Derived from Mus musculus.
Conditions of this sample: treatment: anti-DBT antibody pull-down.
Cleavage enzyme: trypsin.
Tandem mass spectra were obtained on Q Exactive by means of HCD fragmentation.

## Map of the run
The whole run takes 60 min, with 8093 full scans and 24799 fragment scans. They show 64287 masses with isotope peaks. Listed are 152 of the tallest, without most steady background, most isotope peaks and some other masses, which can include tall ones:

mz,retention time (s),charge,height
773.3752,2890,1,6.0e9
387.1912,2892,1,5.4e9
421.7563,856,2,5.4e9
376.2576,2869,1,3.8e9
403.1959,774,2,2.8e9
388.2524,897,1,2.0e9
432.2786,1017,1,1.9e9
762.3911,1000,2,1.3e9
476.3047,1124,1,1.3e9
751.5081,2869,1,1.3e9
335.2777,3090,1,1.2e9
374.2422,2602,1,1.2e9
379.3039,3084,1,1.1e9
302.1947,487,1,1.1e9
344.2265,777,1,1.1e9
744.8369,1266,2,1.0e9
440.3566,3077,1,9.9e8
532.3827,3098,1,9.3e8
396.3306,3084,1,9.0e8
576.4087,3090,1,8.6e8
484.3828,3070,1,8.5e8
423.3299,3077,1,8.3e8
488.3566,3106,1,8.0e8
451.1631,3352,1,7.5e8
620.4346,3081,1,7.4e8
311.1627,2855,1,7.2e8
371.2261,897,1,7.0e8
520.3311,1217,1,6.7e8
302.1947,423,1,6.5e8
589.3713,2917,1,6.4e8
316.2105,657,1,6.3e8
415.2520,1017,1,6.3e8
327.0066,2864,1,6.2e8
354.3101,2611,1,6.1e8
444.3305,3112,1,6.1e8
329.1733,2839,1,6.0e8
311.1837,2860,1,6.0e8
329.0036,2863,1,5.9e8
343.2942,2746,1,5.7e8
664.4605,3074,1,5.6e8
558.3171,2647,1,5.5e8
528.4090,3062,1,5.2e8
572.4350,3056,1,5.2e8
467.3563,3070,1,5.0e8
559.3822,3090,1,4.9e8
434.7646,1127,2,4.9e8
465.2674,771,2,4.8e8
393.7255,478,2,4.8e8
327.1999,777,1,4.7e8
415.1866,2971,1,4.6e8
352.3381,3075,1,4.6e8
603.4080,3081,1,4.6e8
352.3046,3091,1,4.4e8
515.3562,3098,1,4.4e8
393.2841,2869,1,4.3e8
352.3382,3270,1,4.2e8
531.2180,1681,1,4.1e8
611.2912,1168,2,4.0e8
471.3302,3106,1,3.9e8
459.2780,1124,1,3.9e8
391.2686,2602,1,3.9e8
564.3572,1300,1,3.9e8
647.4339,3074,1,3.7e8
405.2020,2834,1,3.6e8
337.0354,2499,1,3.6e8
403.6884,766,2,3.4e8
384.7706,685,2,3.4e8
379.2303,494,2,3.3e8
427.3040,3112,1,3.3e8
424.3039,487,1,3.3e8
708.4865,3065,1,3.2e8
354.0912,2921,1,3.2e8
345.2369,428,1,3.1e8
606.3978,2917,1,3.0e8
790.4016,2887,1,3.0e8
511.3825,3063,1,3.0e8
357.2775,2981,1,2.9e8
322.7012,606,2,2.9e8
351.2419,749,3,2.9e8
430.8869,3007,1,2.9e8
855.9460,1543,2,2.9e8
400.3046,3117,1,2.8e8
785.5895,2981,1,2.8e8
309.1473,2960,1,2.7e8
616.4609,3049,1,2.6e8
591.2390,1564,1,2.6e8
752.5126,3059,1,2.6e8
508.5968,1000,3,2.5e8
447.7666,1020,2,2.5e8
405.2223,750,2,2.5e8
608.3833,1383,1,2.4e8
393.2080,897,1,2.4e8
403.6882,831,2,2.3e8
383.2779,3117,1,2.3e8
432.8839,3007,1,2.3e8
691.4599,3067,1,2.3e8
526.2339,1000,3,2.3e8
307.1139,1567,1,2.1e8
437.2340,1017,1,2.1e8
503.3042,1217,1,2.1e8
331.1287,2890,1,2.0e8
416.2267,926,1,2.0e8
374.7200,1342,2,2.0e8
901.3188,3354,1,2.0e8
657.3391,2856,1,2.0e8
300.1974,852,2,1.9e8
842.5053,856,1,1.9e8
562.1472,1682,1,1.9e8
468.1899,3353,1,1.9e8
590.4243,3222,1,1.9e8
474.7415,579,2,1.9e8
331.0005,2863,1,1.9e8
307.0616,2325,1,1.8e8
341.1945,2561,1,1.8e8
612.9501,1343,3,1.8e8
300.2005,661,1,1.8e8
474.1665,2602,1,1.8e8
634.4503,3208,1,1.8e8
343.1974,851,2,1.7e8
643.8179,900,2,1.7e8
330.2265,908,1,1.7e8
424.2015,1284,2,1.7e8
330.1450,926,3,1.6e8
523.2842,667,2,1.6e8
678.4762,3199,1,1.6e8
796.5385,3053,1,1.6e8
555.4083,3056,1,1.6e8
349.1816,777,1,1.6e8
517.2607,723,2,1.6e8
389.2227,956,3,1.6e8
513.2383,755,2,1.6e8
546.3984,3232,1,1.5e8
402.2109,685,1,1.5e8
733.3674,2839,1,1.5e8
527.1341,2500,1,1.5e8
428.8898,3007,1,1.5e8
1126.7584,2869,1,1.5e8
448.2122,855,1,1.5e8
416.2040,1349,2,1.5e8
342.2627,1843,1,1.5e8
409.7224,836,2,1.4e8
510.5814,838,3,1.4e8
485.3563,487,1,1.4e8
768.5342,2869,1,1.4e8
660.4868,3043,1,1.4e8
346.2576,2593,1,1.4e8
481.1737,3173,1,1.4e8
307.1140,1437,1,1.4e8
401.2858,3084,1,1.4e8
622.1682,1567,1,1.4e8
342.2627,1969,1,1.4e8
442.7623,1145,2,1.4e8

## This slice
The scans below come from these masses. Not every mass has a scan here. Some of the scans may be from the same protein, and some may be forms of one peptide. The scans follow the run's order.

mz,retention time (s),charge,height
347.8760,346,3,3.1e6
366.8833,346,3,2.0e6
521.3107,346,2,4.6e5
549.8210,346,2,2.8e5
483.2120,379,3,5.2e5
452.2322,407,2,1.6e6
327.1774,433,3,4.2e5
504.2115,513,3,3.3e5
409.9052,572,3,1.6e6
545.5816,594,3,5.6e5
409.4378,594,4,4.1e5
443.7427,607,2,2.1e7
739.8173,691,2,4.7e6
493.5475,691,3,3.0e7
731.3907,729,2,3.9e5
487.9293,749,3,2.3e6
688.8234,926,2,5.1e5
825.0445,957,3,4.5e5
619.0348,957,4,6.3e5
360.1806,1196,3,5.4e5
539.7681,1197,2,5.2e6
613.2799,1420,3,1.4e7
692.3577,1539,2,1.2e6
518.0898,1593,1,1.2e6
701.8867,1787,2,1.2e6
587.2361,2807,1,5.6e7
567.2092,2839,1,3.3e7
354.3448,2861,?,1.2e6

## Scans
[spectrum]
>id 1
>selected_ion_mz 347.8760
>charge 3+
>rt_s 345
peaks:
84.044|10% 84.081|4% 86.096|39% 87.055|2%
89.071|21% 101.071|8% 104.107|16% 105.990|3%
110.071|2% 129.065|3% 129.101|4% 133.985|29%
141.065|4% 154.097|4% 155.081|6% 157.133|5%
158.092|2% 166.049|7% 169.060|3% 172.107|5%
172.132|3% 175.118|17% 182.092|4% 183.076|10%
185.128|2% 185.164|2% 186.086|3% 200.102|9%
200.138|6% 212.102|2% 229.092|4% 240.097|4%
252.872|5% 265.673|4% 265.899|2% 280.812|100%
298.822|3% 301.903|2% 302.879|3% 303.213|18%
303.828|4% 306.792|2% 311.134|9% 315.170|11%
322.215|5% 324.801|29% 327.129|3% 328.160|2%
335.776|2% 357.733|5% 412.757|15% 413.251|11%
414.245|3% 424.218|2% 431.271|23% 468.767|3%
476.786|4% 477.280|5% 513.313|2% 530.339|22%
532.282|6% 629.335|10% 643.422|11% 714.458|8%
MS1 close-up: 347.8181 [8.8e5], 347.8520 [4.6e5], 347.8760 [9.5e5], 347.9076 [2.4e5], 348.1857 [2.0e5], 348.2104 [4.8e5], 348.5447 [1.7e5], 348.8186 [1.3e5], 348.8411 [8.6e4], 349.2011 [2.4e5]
Marked peaks: immonium L/I 86.096; y3 431.271; y4 530.339; y2 303.213; y1 175.118; y7-NH3^2+ 413.251; y5 643.422; b2-NH3 183.076; immonium Q-NH3 84.044; b3-NH3 311.134; b2 200.102; y6 714.458; immonium Q 101.071; y8-NH3^2+ 477.280; y5^2+ 322.215; a2 172.107; y6^2+ 357.733; b2-H2O 182.092; y4^2+ 265.673; immonium K-NH3 84.081; y3-NH3 414.245; y4-NH3 513.313; y1-NH3 158.092; b3 328.160
Best match: AQQALVQKR
Est. probability: 99%
Other contenders: none in contention

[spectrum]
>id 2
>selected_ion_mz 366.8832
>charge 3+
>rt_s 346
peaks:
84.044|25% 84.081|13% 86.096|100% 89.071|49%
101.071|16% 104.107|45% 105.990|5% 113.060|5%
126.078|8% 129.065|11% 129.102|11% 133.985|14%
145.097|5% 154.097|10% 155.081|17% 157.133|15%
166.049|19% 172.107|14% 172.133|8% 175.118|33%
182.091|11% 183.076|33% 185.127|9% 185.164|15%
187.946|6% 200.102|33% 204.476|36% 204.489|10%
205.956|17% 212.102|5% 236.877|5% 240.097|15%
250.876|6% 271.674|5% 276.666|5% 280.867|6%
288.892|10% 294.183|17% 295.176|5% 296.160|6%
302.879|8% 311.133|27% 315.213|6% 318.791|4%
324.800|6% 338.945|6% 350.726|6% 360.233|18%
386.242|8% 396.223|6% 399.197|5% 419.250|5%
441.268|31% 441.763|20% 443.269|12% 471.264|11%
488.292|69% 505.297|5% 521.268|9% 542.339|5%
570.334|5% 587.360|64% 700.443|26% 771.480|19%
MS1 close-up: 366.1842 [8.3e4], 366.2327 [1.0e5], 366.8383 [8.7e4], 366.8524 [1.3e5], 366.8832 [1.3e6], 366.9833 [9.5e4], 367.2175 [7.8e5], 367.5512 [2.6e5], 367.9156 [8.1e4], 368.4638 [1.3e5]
Compared with scan 1, the neutral mass is about 57.02 Da heavier. Shared peaks include scan 1's b2 and y1. Moved by the same mass, divided by the ion's charge: that scan's y2 to 360.233, y3 to 488.292, y4 to 587.360, y4^2+ to 294.183, y5 to 700.443.
Marked peaks: immonium L/I 86.096; y3 488.292; y4 587.360; y1 175.118; b2 200.102; b2-NH3 183.076; b3-NH3 311.133; y5 700.443; immonium Q-NH3 84.044; y7-NH3^2+ 441.763; y6 771.480; y2 360.233; y4^2+ 294.183; immonium Q 101.071; internal AL-CO 157.133; a2 172.107; b2-H2O 182.091; y3-NH3 471.264; internal AL 185.127; y6^2+ 386.242; y5^2+ 350.726; b4 399.197; y4-NH3 570.334
Best match: AQQALVQK[Carbamidomethyl]R
Est. probability: 90%
Other contenders: none in contention

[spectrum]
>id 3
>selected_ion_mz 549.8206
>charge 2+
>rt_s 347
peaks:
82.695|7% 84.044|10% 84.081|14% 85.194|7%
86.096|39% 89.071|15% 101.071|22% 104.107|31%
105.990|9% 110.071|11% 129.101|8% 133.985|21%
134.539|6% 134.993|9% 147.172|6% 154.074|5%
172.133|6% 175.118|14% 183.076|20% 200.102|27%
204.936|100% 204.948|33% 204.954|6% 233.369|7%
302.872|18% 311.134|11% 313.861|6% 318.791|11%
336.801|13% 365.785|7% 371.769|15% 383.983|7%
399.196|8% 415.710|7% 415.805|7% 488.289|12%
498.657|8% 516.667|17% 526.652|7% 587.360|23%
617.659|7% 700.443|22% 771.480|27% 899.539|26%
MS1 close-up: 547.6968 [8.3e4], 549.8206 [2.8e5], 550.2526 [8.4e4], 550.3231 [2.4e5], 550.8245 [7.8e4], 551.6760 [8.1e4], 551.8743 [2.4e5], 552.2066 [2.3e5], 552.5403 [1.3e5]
Same neutral mass as scan 2, at another charge and at about the same time. Shared peaks include that scan's b2, b4, y1, y3, y4, y5 and y6.
Marked peaks: immonium L/I 86.096; b2 200.102; y6 771.480; y7 899.539; y4 587.360; y5 700.443; immonium Q 101.071; b2-NH3 183.076; y1 175.118; y3 488.289; b3-NH3 311.134; immonium Q-NH3 84.044; b4 399.196
Best match: AQQALVQK[Carbamidomethyl]R
Est. probability: 75%
Other contenders: none in contention

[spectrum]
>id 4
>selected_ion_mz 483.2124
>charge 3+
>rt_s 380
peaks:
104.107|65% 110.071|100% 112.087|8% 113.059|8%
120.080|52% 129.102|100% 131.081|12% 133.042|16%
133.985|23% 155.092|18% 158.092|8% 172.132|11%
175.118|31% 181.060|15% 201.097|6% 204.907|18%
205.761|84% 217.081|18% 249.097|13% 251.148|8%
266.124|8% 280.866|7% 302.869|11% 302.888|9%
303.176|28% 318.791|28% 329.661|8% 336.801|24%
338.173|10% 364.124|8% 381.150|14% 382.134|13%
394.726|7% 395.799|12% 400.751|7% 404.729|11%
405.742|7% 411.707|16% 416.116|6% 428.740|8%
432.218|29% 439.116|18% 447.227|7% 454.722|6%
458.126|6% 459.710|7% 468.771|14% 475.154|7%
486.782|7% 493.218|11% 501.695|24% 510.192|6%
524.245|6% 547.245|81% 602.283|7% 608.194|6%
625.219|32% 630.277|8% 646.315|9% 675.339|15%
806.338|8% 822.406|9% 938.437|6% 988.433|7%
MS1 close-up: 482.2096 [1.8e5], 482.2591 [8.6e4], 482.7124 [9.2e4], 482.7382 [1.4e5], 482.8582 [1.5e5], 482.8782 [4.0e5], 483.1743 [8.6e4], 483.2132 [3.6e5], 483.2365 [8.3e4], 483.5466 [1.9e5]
Marked peaks: immonium H 110.071; y4 547.245; immonium F 120.080; b5 625.219; y1 175.118; y3 432.218; y2 303.176; a2 217.081; y6^2+ 411.707; y5 675.339; internal HQD 381.150; b3 382.134; y5^2+ 338.173; y6 822.406; y1-NH3 158.092; immonium R-NH3 112.087; b3-H2O 364.124; y5-NH3^2+ 329.661; internal HQ 266.124; b5-NH3 608.194; b4 510.192; y8-H2O^2+ 524.245
Best match: DEHQDFKDEQR as its M+1 isotope
Est. probability: 99%
Other contenders: none in contention

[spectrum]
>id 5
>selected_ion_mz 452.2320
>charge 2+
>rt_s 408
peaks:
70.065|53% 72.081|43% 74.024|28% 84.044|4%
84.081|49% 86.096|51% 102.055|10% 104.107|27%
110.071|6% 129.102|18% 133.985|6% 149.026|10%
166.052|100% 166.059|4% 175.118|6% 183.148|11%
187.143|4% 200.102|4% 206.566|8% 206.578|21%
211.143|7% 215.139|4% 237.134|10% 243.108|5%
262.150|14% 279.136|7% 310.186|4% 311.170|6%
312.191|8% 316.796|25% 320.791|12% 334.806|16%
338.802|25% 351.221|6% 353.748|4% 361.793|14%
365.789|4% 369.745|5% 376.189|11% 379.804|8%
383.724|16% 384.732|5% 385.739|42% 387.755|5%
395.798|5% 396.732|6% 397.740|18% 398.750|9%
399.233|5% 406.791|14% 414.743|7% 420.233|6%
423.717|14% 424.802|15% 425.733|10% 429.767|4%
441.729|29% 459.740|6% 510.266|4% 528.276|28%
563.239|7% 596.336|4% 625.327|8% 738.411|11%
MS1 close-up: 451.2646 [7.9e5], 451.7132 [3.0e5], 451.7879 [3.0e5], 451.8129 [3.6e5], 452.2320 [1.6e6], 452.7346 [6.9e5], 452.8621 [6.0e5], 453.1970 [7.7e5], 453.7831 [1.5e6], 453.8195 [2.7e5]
Marked peaks: y1 166.052; immonium P 70.065; immonium L/I 86.096; immonium K-NH3 84.081; b5 528.276; y3 376.189; b7 738.411; y1-CH4SO 102.055; y3-CH4SO 312.191; b6 625.327; y2 279.136; b3-NH3 311.170; precursor-CH4SO^2+ 420.233; b4 399.233; b5-H2O 510.266; y2-CH4SO 215.139; b3-H2O 310.186; immonium Q-NH3 84.044
Best match: KAQAQ[Deamidated]PIM[Oxidation]
Est. probability: 95%
Other contenders: none in contention

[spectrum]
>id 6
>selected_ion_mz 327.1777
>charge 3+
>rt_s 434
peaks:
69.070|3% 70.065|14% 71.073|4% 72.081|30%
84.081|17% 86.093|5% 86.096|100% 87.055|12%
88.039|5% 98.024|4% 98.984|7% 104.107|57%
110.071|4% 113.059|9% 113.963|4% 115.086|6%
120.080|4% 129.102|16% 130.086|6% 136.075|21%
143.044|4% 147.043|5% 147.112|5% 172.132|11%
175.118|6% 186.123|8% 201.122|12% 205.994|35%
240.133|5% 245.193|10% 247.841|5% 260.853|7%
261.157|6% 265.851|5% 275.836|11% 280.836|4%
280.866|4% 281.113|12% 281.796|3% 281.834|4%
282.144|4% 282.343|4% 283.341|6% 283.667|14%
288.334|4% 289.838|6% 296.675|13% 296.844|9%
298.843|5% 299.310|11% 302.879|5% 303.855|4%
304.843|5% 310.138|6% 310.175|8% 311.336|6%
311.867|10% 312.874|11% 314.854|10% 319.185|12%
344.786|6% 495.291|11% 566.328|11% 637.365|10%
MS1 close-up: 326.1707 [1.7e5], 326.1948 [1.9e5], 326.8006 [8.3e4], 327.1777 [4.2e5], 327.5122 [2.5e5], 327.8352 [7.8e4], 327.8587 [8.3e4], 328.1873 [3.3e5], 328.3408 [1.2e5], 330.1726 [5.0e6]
Marked peaks: immonium L/I 86.096; immonium Y 136.075; immonium K-NH3 84.081; y1-H2O 129.102; y4^2+ 283.667; a1 87.055; y5^2+ 319.185; y3 495.291; y4 566.328; y5 637.365; y2 310.175; y1-NH3 130.086; y1 147.112; immonium D 88.039
Best match: NDIAAK[Carbamidomethyl]YK
Est. probability: 75%
Other contenders: none in contention

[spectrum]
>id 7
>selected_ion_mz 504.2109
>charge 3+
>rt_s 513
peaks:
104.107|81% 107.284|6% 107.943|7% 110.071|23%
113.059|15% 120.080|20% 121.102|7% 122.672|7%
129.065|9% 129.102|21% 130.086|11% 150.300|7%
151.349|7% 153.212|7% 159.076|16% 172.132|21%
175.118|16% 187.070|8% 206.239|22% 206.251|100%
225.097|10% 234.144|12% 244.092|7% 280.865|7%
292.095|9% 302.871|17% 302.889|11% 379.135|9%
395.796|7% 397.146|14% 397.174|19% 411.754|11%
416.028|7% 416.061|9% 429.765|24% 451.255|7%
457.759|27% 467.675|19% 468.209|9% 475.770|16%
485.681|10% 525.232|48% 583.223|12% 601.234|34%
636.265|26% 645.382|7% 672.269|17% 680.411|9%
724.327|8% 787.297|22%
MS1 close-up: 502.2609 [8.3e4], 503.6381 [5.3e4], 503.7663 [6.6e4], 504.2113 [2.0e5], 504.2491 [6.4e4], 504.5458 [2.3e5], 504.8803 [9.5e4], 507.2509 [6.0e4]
Marked peaks: y5 525.232; b6 601.234; y6-NH3 636.265; immonium H 110.071; b8 787.297; y1-H2O 129.102; immonium F 120.080; y3 397.174; b7 672.269; b4 397.146; b6-H2O 583.223; y2 234.144; y1-NH3 130.086; b2 225.097; b4-H2O 379.135; internal GAM[Dioxidation] 292.095; y4 468.209; y7 724.327; internal GAD 244.092
Best match: HSGDFGADAQGAM[Dioxidation]SK
Est. probability: 90%
Other contenders: none in contention

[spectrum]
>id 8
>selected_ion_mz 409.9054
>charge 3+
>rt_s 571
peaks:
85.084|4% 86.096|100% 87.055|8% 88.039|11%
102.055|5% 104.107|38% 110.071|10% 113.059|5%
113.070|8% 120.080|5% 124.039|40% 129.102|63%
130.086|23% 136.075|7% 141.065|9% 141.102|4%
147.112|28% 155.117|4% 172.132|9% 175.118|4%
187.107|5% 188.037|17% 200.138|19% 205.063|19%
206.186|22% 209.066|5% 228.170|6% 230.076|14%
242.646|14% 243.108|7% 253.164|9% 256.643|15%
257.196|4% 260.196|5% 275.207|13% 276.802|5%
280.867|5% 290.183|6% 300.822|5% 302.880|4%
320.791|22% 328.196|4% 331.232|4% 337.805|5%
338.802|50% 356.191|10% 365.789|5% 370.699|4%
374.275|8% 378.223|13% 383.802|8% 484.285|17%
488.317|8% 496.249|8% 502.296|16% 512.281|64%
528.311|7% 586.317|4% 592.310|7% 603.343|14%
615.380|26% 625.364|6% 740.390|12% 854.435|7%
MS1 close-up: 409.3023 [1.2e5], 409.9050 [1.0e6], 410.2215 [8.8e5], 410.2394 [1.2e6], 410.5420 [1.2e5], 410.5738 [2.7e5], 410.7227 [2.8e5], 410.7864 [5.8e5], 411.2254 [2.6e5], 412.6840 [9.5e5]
Marked peaks: immonium L/I 86.096; b4 512.281; y1-H2O 129.102; y1 147.112; y1-NH3 130.086; a4 484.285; b4^2+ 256.643; y5 603.343; y2 275.207; b6 740.390; immonium D 88.039; immonium N 87.055; y3 374.275; y4 488.317; b7 854.435; b5 625.364; immonium E 102.055; y5-NH3 586.317; y2-H2O 257.196; b6^2+ 370.699
Best match: [Delta:H(2)C(2)]-LRSEIDNVKK
Est. probability: 50%
Other contenders: none in contention

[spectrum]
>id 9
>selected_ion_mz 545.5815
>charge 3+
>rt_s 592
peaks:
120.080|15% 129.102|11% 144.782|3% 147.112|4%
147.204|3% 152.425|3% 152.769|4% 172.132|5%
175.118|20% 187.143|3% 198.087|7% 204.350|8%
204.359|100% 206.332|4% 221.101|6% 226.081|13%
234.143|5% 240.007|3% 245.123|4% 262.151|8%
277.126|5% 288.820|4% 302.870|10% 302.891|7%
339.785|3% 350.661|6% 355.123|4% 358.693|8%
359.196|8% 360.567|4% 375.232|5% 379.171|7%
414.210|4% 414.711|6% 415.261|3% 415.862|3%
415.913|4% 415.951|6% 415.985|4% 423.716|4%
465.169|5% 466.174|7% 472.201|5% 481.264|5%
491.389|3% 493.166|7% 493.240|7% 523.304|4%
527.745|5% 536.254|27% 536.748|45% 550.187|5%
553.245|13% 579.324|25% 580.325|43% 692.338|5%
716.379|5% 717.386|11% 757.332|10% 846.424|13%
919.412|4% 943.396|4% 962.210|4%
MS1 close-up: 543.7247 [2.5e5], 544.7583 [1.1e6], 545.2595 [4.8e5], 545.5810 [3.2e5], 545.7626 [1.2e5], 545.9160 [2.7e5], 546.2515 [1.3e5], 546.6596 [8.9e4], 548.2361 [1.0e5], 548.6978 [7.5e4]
Marked peaks: immonium F 120.080; b5 553.245; y1-H2O 129.102; b7 757.332; y5 493.240; b7^2+ 379.171; b6^2+ 350.661; b5^2+ 277.126; b9^2+ 472.201; y2 234.143; y7 692.338; b9 943.396; y1 147.112
Best match: RHSGDFGADAQGAMSK
Est. probability: 90%
Other contenders: none in contention

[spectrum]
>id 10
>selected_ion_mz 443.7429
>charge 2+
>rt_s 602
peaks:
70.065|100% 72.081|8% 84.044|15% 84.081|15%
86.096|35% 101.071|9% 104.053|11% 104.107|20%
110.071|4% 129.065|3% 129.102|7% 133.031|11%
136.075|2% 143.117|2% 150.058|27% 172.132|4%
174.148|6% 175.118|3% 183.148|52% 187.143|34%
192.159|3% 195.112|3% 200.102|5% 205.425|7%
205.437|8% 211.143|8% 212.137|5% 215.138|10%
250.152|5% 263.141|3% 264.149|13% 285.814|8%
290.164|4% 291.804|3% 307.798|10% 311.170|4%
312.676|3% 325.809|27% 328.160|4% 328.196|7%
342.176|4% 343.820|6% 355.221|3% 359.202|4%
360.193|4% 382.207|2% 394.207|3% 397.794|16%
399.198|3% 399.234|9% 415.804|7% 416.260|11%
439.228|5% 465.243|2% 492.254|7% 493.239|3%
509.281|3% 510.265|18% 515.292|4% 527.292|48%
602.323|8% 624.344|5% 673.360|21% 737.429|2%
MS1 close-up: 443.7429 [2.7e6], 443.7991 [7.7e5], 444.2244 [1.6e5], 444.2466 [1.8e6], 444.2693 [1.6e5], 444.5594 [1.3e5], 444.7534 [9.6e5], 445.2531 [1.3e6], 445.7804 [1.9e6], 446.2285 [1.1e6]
Marked peaks: immonium P 70.065; internal PI-CO 183.148; b5 527.292; immonium L/I 86.096; y1 150.058; b5-NH3 510.265; immonium Q-NH3 84.044; immonium K-NH3 84.081; b5^2+ 264.149; immonium M 104.053; immonium Q 101.071; b4 399.234; internal PI 211.143; b3 328.196; internal AQ 200.102; b6 624.344; b3-NH3 311.170; y3 360.193; internal QAQ 328.160; y2 263.141; b5-H2O 509.281; b6^2+ 312.676; internal AQAQ 399.198; b4-NH3 382.207; b7 737.429
Best match: KAQAQPIM
Est. probability: 98%
Other contenders: none in contention

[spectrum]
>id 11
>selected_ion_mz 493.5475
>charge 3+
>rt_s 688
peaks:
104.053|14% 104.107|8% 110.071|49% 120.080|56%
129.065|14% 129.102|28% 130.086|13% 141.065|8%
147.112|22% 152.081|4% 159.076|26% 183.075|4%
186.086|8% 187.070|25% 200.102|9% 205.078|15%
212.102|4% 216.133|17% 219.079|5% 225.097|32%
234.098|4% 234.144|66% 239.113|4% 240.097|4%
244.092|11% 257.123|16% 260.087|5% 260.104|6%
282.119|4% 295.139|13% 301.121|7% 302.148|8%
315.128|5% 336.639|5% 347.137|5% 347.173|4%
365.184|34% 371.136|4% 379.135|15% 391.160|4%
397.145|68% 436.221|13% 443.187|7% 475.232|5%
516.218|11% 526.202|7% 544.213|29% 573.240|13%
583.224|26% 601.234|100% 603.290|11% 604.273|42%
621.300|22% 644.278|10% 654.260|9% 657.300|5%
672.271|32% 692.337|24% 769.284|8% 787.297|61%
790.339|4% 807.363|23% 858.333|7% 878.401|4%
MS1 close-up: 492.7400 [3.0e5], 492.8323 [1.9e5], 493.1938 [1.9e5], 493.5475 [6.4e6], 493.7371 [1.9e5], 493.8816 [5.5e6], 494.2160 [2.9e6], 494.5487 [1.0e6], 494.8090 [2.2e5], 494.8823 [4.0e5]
Relative to scan 7, this peptide measures about 31.99 Da lighter. The peaks in common include scan 7's b2, b4, b6, b7, b8 and y2. Shifted by that mass: that scan's y3 to 365.184, y4 to 436.221, y7 to 692.337.
Marked peaks: b6 601.234; b4 397.145; y2 234.144; b8 787.297; immonium F 120.080; immonium H 110.071; y6-NH3 604.273; y3 365.184; b2 225.097; b7 672.271; b5 544.213; y1-H2O 129.102; internal AD-CO 159.076; b6-H2O 583.224; internal AD 187.070; y7 692.337; y8 807.363; y6 621.300; y1 147.112; y2-H2O 216.133; internal AQG 257.123; b4-H2O 379.135; internal GA 129.065; immonium M 104.053; y1-NH3 130.086; a6 573.240; y4 436.221; internal GAD 244.092; a5 516.218; y6-H2O 603.290; a7 644.278; b7-H2O 654.260; internal AQ 200.102; b8-H2O 769.284; internal QG 186.086; y6-H2O^2+ 302.148; b9 858.333; b5-H2O 526.202; b6^2+ 301.121; internal GAM 260.104; internal DAQ 315.128; b7^2+ 336.639; internal MS 219.079; internal SGD 260.087; y5-H2O 475.232; internal GAMS 347.137; y8-NH3 790.339; y3-H2O 347.173; b3 282.119; y9 878.401; internal DFGA 391.160
Best match: HSGDFGADAQGAMSK
Est. probability: 99%
Other contenders: none in contention

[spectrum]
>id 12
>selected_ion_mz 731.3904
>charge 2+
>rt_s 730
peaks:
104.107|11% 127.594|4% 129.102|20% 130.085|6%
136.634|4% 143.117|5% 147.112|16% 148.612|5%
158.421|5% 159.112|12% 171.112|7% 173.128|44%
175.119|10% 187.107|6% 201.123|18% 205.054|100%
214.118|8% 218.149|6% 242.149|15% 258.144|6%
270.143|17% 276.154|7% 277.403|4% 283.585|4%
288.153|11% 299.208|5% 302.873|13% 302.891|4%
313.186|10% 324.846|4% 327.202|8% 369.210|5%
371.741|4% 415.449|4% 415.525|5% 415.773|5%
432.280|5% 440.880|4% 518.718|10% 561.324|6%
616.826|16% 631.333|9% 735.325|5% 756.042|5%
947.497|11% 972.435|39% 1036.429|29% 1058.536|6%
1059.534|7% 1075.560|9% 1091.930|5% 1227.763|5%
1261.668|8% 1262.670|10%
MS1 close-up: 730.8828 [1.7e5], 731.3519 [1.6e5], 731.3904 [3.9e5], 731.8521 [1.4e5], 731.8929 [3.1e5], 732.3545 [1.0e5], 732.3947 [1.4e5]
Marked peaks: a2 173.128; y1-H2O 129.102; b2 201.123; b3-H2O 270.143; y1 147.112; y8 947.497; b3 288.153; y11 isotope 1262.670; y9 1075.560; y11^2+ 631.333; y11 1261.668; y9-NH3 isotope 1059.534; y2 218.149; y5 561.324; y9-NH3 1058.536; y1-NH3 130.085; y4 432.280; b4-H2O 369.210
Best match: SISVQQ[Deamidated]EKETIAK
Est. probability: 95%
Other contenders: none in contention

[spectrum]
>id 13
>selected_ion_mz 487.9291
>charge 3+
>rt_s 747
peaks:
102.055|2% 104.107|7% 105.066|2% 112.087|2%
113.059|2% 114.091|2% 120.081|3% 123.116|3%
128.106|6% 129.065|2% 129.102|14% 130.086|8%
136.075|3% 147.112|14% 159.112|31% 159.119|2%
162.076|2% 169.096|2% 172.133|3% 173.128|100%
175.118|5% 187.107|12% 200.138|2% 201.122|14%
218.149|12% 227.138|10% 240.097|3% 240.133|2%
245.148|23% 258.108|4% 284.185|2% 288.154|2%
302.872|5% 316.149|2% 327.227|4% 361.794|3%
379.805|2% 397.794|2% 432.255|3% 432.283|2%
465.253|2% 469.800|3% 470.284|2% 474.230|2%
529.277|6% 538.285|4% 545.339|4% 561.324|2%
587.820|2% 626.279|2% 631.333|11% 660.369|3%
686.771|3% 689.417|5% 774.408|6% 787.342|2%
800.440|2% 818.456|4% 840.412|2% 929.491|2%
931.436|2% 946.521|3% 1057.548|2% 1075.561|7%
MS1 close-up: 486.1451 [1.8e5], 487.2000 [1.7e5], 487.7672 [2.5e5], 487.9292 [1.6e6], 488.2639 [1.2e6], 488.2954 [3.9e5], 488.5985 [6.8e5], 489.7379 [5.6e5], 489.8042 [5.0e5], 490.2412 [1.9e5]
Same neutral mass as scan 12, at another charge and at about the same time. A modification may sit on another residue here, which would move the fragments between the two sites. Shared peaks include that scan's b2, b3, y1, y2, y4, y5, y9 and y11^2+.
Marked peaks: a2 173.128; internal SV-CO 159.112; y1-H2O 129.102; b2 201.122; y1 147.112; internal SV 187.107; y2 218.149; y11^2+ 631.333; y1-NH3 130.086; y9 1075.561; y9-H2O^2+ 529.277; y6 689.417; y7 818.456; internal Q[Deamidated]Q 258.108; y9^2+ 538.285; y8 946.521; y8-NH3^2+ 465.253; internal SV-H2O 169.096; y5 561.324; y8-NH3 929.491; y10^2+ 587.820; y4 432.283; internal SVQ[Deamidated] 316.149; b3 288.154; y9-H2O 1057.548; immonium E 102.055; y2-H2O 200.138; y7-H2O 800.440
Best match: SISVQ[Deamidated]QEKETIAK
Est. probability: 95%
Other contenders: none in contention

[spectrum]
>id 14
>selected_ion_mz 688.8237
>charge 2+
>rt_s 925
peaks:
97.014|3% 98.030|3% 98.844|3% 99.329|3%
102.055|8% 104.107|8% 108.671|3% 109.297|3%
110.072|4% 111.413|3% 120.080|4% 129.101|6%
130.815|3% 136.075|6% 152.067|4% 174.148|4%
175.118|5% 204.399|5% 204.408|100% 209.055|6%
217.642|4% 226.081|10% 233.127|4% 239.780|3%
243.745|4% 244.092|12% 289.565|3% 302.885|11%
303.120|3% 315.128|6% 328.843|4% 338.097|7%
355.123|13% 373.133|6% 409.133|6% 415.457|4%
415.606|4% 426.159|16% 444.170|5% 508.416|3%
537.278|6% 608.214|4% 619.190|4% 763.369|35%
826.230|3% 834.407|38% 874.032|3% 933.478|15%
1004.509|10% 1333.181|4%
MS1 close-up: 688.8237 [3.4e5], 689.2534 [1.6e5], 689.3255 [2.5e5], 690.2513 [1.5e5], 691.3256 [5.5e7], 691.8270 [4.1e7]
Marked peaks: y7 834.407; y6 763.369; b4-H2O 426.159; y8 933.478; b3-H2O 355.123; b2 244.092; y9 1004.509; b2-H2O 226.081; a1 102.055; b3 373.133; internal NEA 315.128; y4 537.278; b4 444.170; y1 175.118; immonium F 120.080
Best match: ENEAVAPEFTNR
Est. probability: 99%
Other contenders: none in contention

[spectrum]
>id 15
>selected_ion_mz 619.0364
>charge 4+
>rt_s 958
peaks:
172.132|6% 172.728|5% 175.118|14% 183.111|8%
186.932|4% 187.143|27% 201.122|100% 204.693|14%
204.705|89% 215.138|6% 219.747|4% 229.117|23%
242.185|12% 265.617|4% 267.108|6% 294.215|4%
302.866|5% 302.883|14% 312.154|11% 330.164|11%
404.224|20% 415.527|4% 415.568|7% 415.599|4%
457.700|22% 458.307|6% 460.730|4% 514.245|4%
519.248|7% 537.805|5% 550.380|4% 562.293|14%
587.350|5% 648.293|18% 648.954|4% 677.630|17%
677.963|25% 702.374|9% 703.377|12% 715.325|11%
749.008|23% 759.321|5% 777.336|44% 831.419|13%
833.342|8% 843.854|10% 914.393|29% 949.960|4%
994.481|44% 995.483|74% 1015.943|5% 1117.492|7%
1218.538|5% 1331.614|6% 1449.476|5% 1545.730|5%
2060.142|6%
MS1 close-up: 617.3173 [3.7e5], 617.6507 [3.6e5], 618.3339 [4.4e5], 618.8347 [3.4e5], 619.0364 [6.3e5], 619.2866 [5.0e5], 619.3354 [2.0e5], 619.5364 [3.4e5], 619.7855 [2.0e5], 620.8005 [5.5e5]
Marked peaks: a2 201.122; y6 777.336; y7 914.393; internal LT-CO 187.143; y17^3+ isotope 677.963; b2 229.117; y19^3+ 749.008; y7^2+ 457.700; y3 404.224; y5 648.293; y17^3+ 677.630; y1 175.118; b3 330.164; b3-H2O 312.154; y18^3+ 715.325; y14^2+ 843.854; y4 519.248; internal LT 215.138; internal HE 267.108; y6-H2O 759.321; y17^2+ 1015.943; y8^2+ 514.245
Best match: DLTLSTRPEEGC[Carbamidomethyl]SLHEEDTQR
Est. probability: 99%
Other contenders: none in contention

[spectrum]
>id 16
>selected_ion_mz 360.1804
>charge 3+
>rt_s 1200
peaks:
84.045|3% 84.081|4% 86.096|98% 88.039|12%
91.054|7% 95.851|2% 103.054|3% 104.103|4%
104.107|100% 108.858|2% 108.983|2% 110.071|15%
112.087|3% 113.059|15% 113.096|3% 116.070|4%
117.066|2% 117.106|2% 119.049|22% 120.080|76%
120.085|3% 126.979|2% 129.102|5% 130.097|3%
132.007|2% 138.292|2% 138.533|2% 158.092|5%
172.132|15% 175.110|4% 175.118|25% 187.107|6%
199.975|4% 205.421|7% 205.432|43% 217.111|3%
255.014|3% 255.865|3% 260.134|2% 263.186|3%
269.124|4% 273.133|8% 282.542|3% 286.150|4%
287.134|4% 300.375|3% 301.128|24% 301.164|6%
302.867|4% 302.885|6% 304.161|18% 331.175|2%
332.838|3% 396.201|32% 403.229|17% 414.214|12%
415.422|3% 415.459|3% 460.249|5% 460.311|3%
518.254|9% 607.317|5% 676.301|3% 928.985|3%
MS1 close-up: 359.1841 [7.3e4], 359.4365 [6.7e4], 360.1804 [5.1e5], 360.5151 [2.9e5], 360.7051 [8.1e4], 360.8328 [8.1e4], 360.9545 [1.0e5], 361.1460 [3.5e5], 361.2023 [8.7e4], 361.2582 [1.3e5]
Marked peaks: immonium L/I 86.096; immonium F 120.080; b3-H2O 396.201; y1 175.118; b2 301.128; y2 304.161; y3 403.229; immonium H 110.071; immonium D 88.039; b3 414.214; y4 518.254; a2 273.133; y1-NH3 158.092; y2-NH3 287.134; y2-H2O 286.150; immonium R-NH3 112.087; b5 676.301
Best match: HYLFDVQ[Deamidated]R
Est. probability: 99%
Other contenders: none in contention

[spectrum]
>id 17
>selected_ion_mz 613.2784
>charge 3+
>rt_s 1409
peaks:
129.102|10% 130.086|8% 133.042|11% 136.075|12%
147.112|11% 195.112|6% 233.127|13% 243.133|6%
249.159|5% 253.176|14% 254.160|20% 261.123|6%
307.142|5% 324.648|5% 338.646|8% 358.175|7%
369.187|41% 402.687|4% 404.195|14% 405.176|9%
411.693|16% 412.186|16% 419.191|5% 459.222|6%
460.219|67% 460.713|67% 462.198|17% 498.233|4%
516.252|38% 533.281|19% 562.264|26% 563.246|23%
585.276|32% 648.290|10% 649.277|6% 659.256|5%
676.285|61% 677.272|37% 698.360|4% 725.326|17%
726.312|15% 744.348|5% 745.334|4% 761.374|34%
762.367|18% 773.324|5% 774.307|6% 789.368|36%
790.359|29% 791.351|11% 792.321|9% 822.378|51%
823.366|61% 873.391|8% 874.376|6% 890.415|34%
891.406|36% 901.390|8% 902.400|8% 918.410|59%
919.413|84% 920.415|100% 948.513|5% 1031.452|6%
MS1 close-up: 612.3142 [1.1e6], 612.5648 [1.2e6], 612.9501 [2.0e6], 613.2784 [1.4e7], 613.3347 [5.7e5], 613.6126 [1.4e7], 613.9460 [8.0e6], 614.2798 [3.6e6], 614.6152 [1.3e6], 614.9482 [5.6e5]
Marked peaks: y9 920.415; y9^2+ 460.713; y8 823.366; b8 918.410; internal LSWE 516.252; b7 789.368; y8^2+ 412.186; y7 726.312; y1 147.112; y9-H2O 902.400; y1-NH3 130.086; y10-H2O 1031.452
Best match: DSVTLSWEPPLIDGGAK with an iron(III) ion in place of three protons (+52.911 Da) (unlocalised)
Est. probability: 30%
Other contenders: none in contention

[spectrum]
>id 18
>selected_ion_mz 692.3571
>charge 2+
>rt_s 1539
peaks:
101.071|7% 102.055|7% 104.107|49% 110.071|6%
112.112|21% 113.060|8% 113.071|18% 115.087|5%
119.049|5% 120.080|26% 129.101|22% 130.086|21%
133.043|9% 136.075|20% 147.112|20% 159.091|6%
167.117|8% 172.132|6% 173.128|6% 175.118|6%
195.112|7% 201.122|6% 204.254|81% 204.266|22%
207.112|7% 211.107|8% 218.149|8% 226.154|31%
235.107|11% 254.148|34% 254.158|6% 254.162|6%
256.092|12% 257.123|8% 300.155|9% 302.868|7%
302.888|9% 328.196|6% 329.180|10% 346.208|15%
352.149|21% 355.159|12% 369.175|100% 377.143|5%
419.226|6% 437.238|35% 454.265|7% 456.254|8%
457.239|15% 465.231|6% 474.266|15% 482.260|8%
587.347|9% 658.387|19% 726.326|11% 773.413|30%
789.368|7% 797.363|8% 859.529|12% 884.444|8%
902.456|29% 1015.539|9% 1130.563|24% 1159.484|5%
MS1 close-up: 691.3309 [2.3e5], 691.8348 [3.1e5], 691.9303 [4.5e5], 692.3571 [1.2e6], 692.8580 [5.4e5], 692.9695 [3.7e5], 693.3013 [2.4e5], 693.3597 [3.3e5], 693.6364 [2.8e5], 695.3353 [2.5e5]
Marked peaks: b3 369.175; b2 254.148; a2 226.154; y7 773.413; y8 902.456; y10 1130.563; y1-H2O 129.101; b3-NH3 352.149; a1 112.112; y1-NH3 130.086; y1 147.112; y6 658.387; y4 474.266; y4-NH3 457.239; y3 346.208; b6 726.326; y3-NH3 329.180; y9 1015.539; y5 587.347; internal DAL 300.155; y4-H2O 456.254; b7 797.363; b4 482.260; y8-H2O 884.444; internal QQ 257.123; y2 218.149; a4 454.265; immonium Q 101.071; immonium E 102.055; b4-NH3 465.231; y2-NH3 201.122; y3-H2O 328.196
Best match: [Delta:H(2)C(2)]-LNDLEDALQQAK
Est. probability: 85%
Other contenders: none in contention

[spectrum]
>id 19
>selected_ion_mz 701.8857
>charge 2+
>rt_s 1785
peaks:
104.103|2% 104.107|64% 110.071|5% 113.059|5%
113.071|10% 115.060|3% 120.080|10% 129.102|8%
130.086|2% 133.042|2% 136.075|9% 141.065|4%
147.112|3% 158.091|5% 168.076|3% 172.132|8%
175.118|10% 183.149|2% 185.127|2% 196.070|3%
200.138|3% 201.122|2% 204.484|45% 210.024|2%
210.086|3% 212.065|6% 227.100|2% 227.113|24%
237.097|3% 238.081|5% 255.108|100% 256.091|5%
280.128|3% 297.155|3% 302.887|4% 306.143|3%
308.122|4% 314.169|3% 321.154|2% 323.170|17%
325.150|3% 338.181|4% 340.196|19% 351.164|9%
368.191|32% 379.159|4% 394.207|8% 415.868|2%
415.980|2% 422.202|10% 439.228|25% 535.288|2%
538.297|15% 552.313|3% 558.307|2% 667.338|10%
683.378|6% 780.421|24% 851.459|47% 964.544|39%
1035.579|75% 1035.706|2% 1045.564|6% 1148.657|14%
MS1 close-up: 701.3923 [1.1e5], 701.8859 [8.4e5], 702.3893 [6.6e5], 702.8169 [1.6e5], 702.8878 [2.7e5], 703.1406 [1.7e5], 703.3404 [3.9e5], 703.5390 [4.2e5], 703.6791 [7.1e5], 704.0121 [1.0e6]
Marked peaks: b2 255.108; y9 1035.579; y7 851.459; b9 964.544; b3 368.191; b4 439.228; a2 227.113; y6 780.421; a3 340.196; y4 538.297; y10 1148.657; y5 667.338; a1 113.071; y1 175.118; b4-NH3 422.202; immonium Y 136.075; b3-NH3 351.164; b2-NH3 238.081; y1-NH3 158.091; y2 338.181; b1 141.065; b5 552.313; b2-H2O 237.097; internal ALE 314.169; y2-NH3 321.154; internal VT 201.122; b5-NH3 535.288; internal IA 185.127
Best match: [Delta:H(2)C(2)]-NNIALALEVTYR
Est. probability: 80%
Other contenders: none in contention

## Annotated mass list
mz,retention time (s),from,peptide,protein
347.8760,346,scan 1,AQQALVQKR,Atp5pb
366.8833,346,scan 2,AQQALVQK[Carbamidomethyl]R,Atp5pb
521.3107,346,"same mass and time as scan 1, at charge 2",AQQALVQKR,Atp5pb
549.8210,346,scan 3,AQQALVQK[Carbamidomethyl]R (uncertain),"Atp5pb, if the peptide is right"
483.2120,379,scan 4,DEHQDFKDEQR as its M+1 isotope,Mrps33
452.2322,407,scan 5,KAQAQ[Deamidated]PIM[Oxidation],Atp5pb
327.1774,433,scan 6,NDIAAK[Carbamidomethyl]YK (uncertain),"Mb, if the peptide is right"
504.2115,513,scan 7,HSGDFGADAQGAM[Dioxidation]SK,Mb
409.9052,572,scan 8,[Delta:H(2)C(2)]-LRSEIDNVKK (only a guess),"KRT1 of Homo sapiens (or a close relative), a contaminant, if the peptide is right"
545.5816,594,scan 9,RHSGDFGADAQGAMSK,Mb
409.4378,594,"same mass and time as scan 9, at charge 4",RHSGDFGADAQGAMSK,Mb
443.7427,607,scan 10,KAQAQPIM,Atp5pb
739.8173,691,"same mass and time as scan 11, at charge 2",HSGDFGADAQGAMSK,Mb
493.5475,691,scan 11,HSGDFGADAQGAMSK,Mb
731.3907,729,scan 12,SISVQQ[Deamidated]EKETIAK,Atp5pb
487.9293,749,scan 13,SISVQ[Deamidated]QEKETIAK,Atp5pb
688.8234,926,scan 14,ENEAVAPEFTNR,Mrpl18
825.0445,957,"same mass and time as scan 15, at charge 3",DLTLSTRPEEGC[Carbamidomethyl]SLHEEDTQR,Tcap
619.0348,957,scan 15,DLTLSTRPEEGC[Carbamidomethyl]SLHEEDTQR,Tcap
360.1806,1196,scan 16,HYLFDVQ[Deamidated]R,Atp5pb
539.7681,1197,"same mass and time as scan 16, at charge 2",HYLFDVQ[Deamidated]R,Atp5pb
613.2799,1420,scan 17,DSVTLSWEPPLIDGGAK with an iron(III) ion in place of three protons (+52.911 Da); the site is not settled (only a guess),"Ttn, if the peptide is right"
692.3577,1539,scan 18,[Delta:H(2)C(2)]-LNDLEDALQQAK,"KRT1 of Homo sapiens (or a close relative), a contaminant"
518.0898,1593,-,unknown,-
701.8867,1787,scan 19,[Delta:H(2)C(2)]-NNIALALEVTYR (uncertain),"Atp5pb, if the peptide is right"
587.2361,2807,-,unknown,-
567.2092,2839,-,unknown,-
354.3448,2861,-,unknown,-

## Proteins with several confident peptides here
- Scans 1, 2, 5, 10, 12, 13 and 16: 4 peptides of ATP synthase peripheral stalk subunit b, mitochondrial (Atp5pb, Q9CQQ7). These scans cover residues 155-171, 226-238 and 249-256 of its 256 residues. Scans 3 and 19 may belong here too.
- Scans 7, 9 and 11: 2 peptides of Myoglobin (Mb, P04247). These scans cover residues 119-134 of its 154 residues. Scan 6 may belong here too.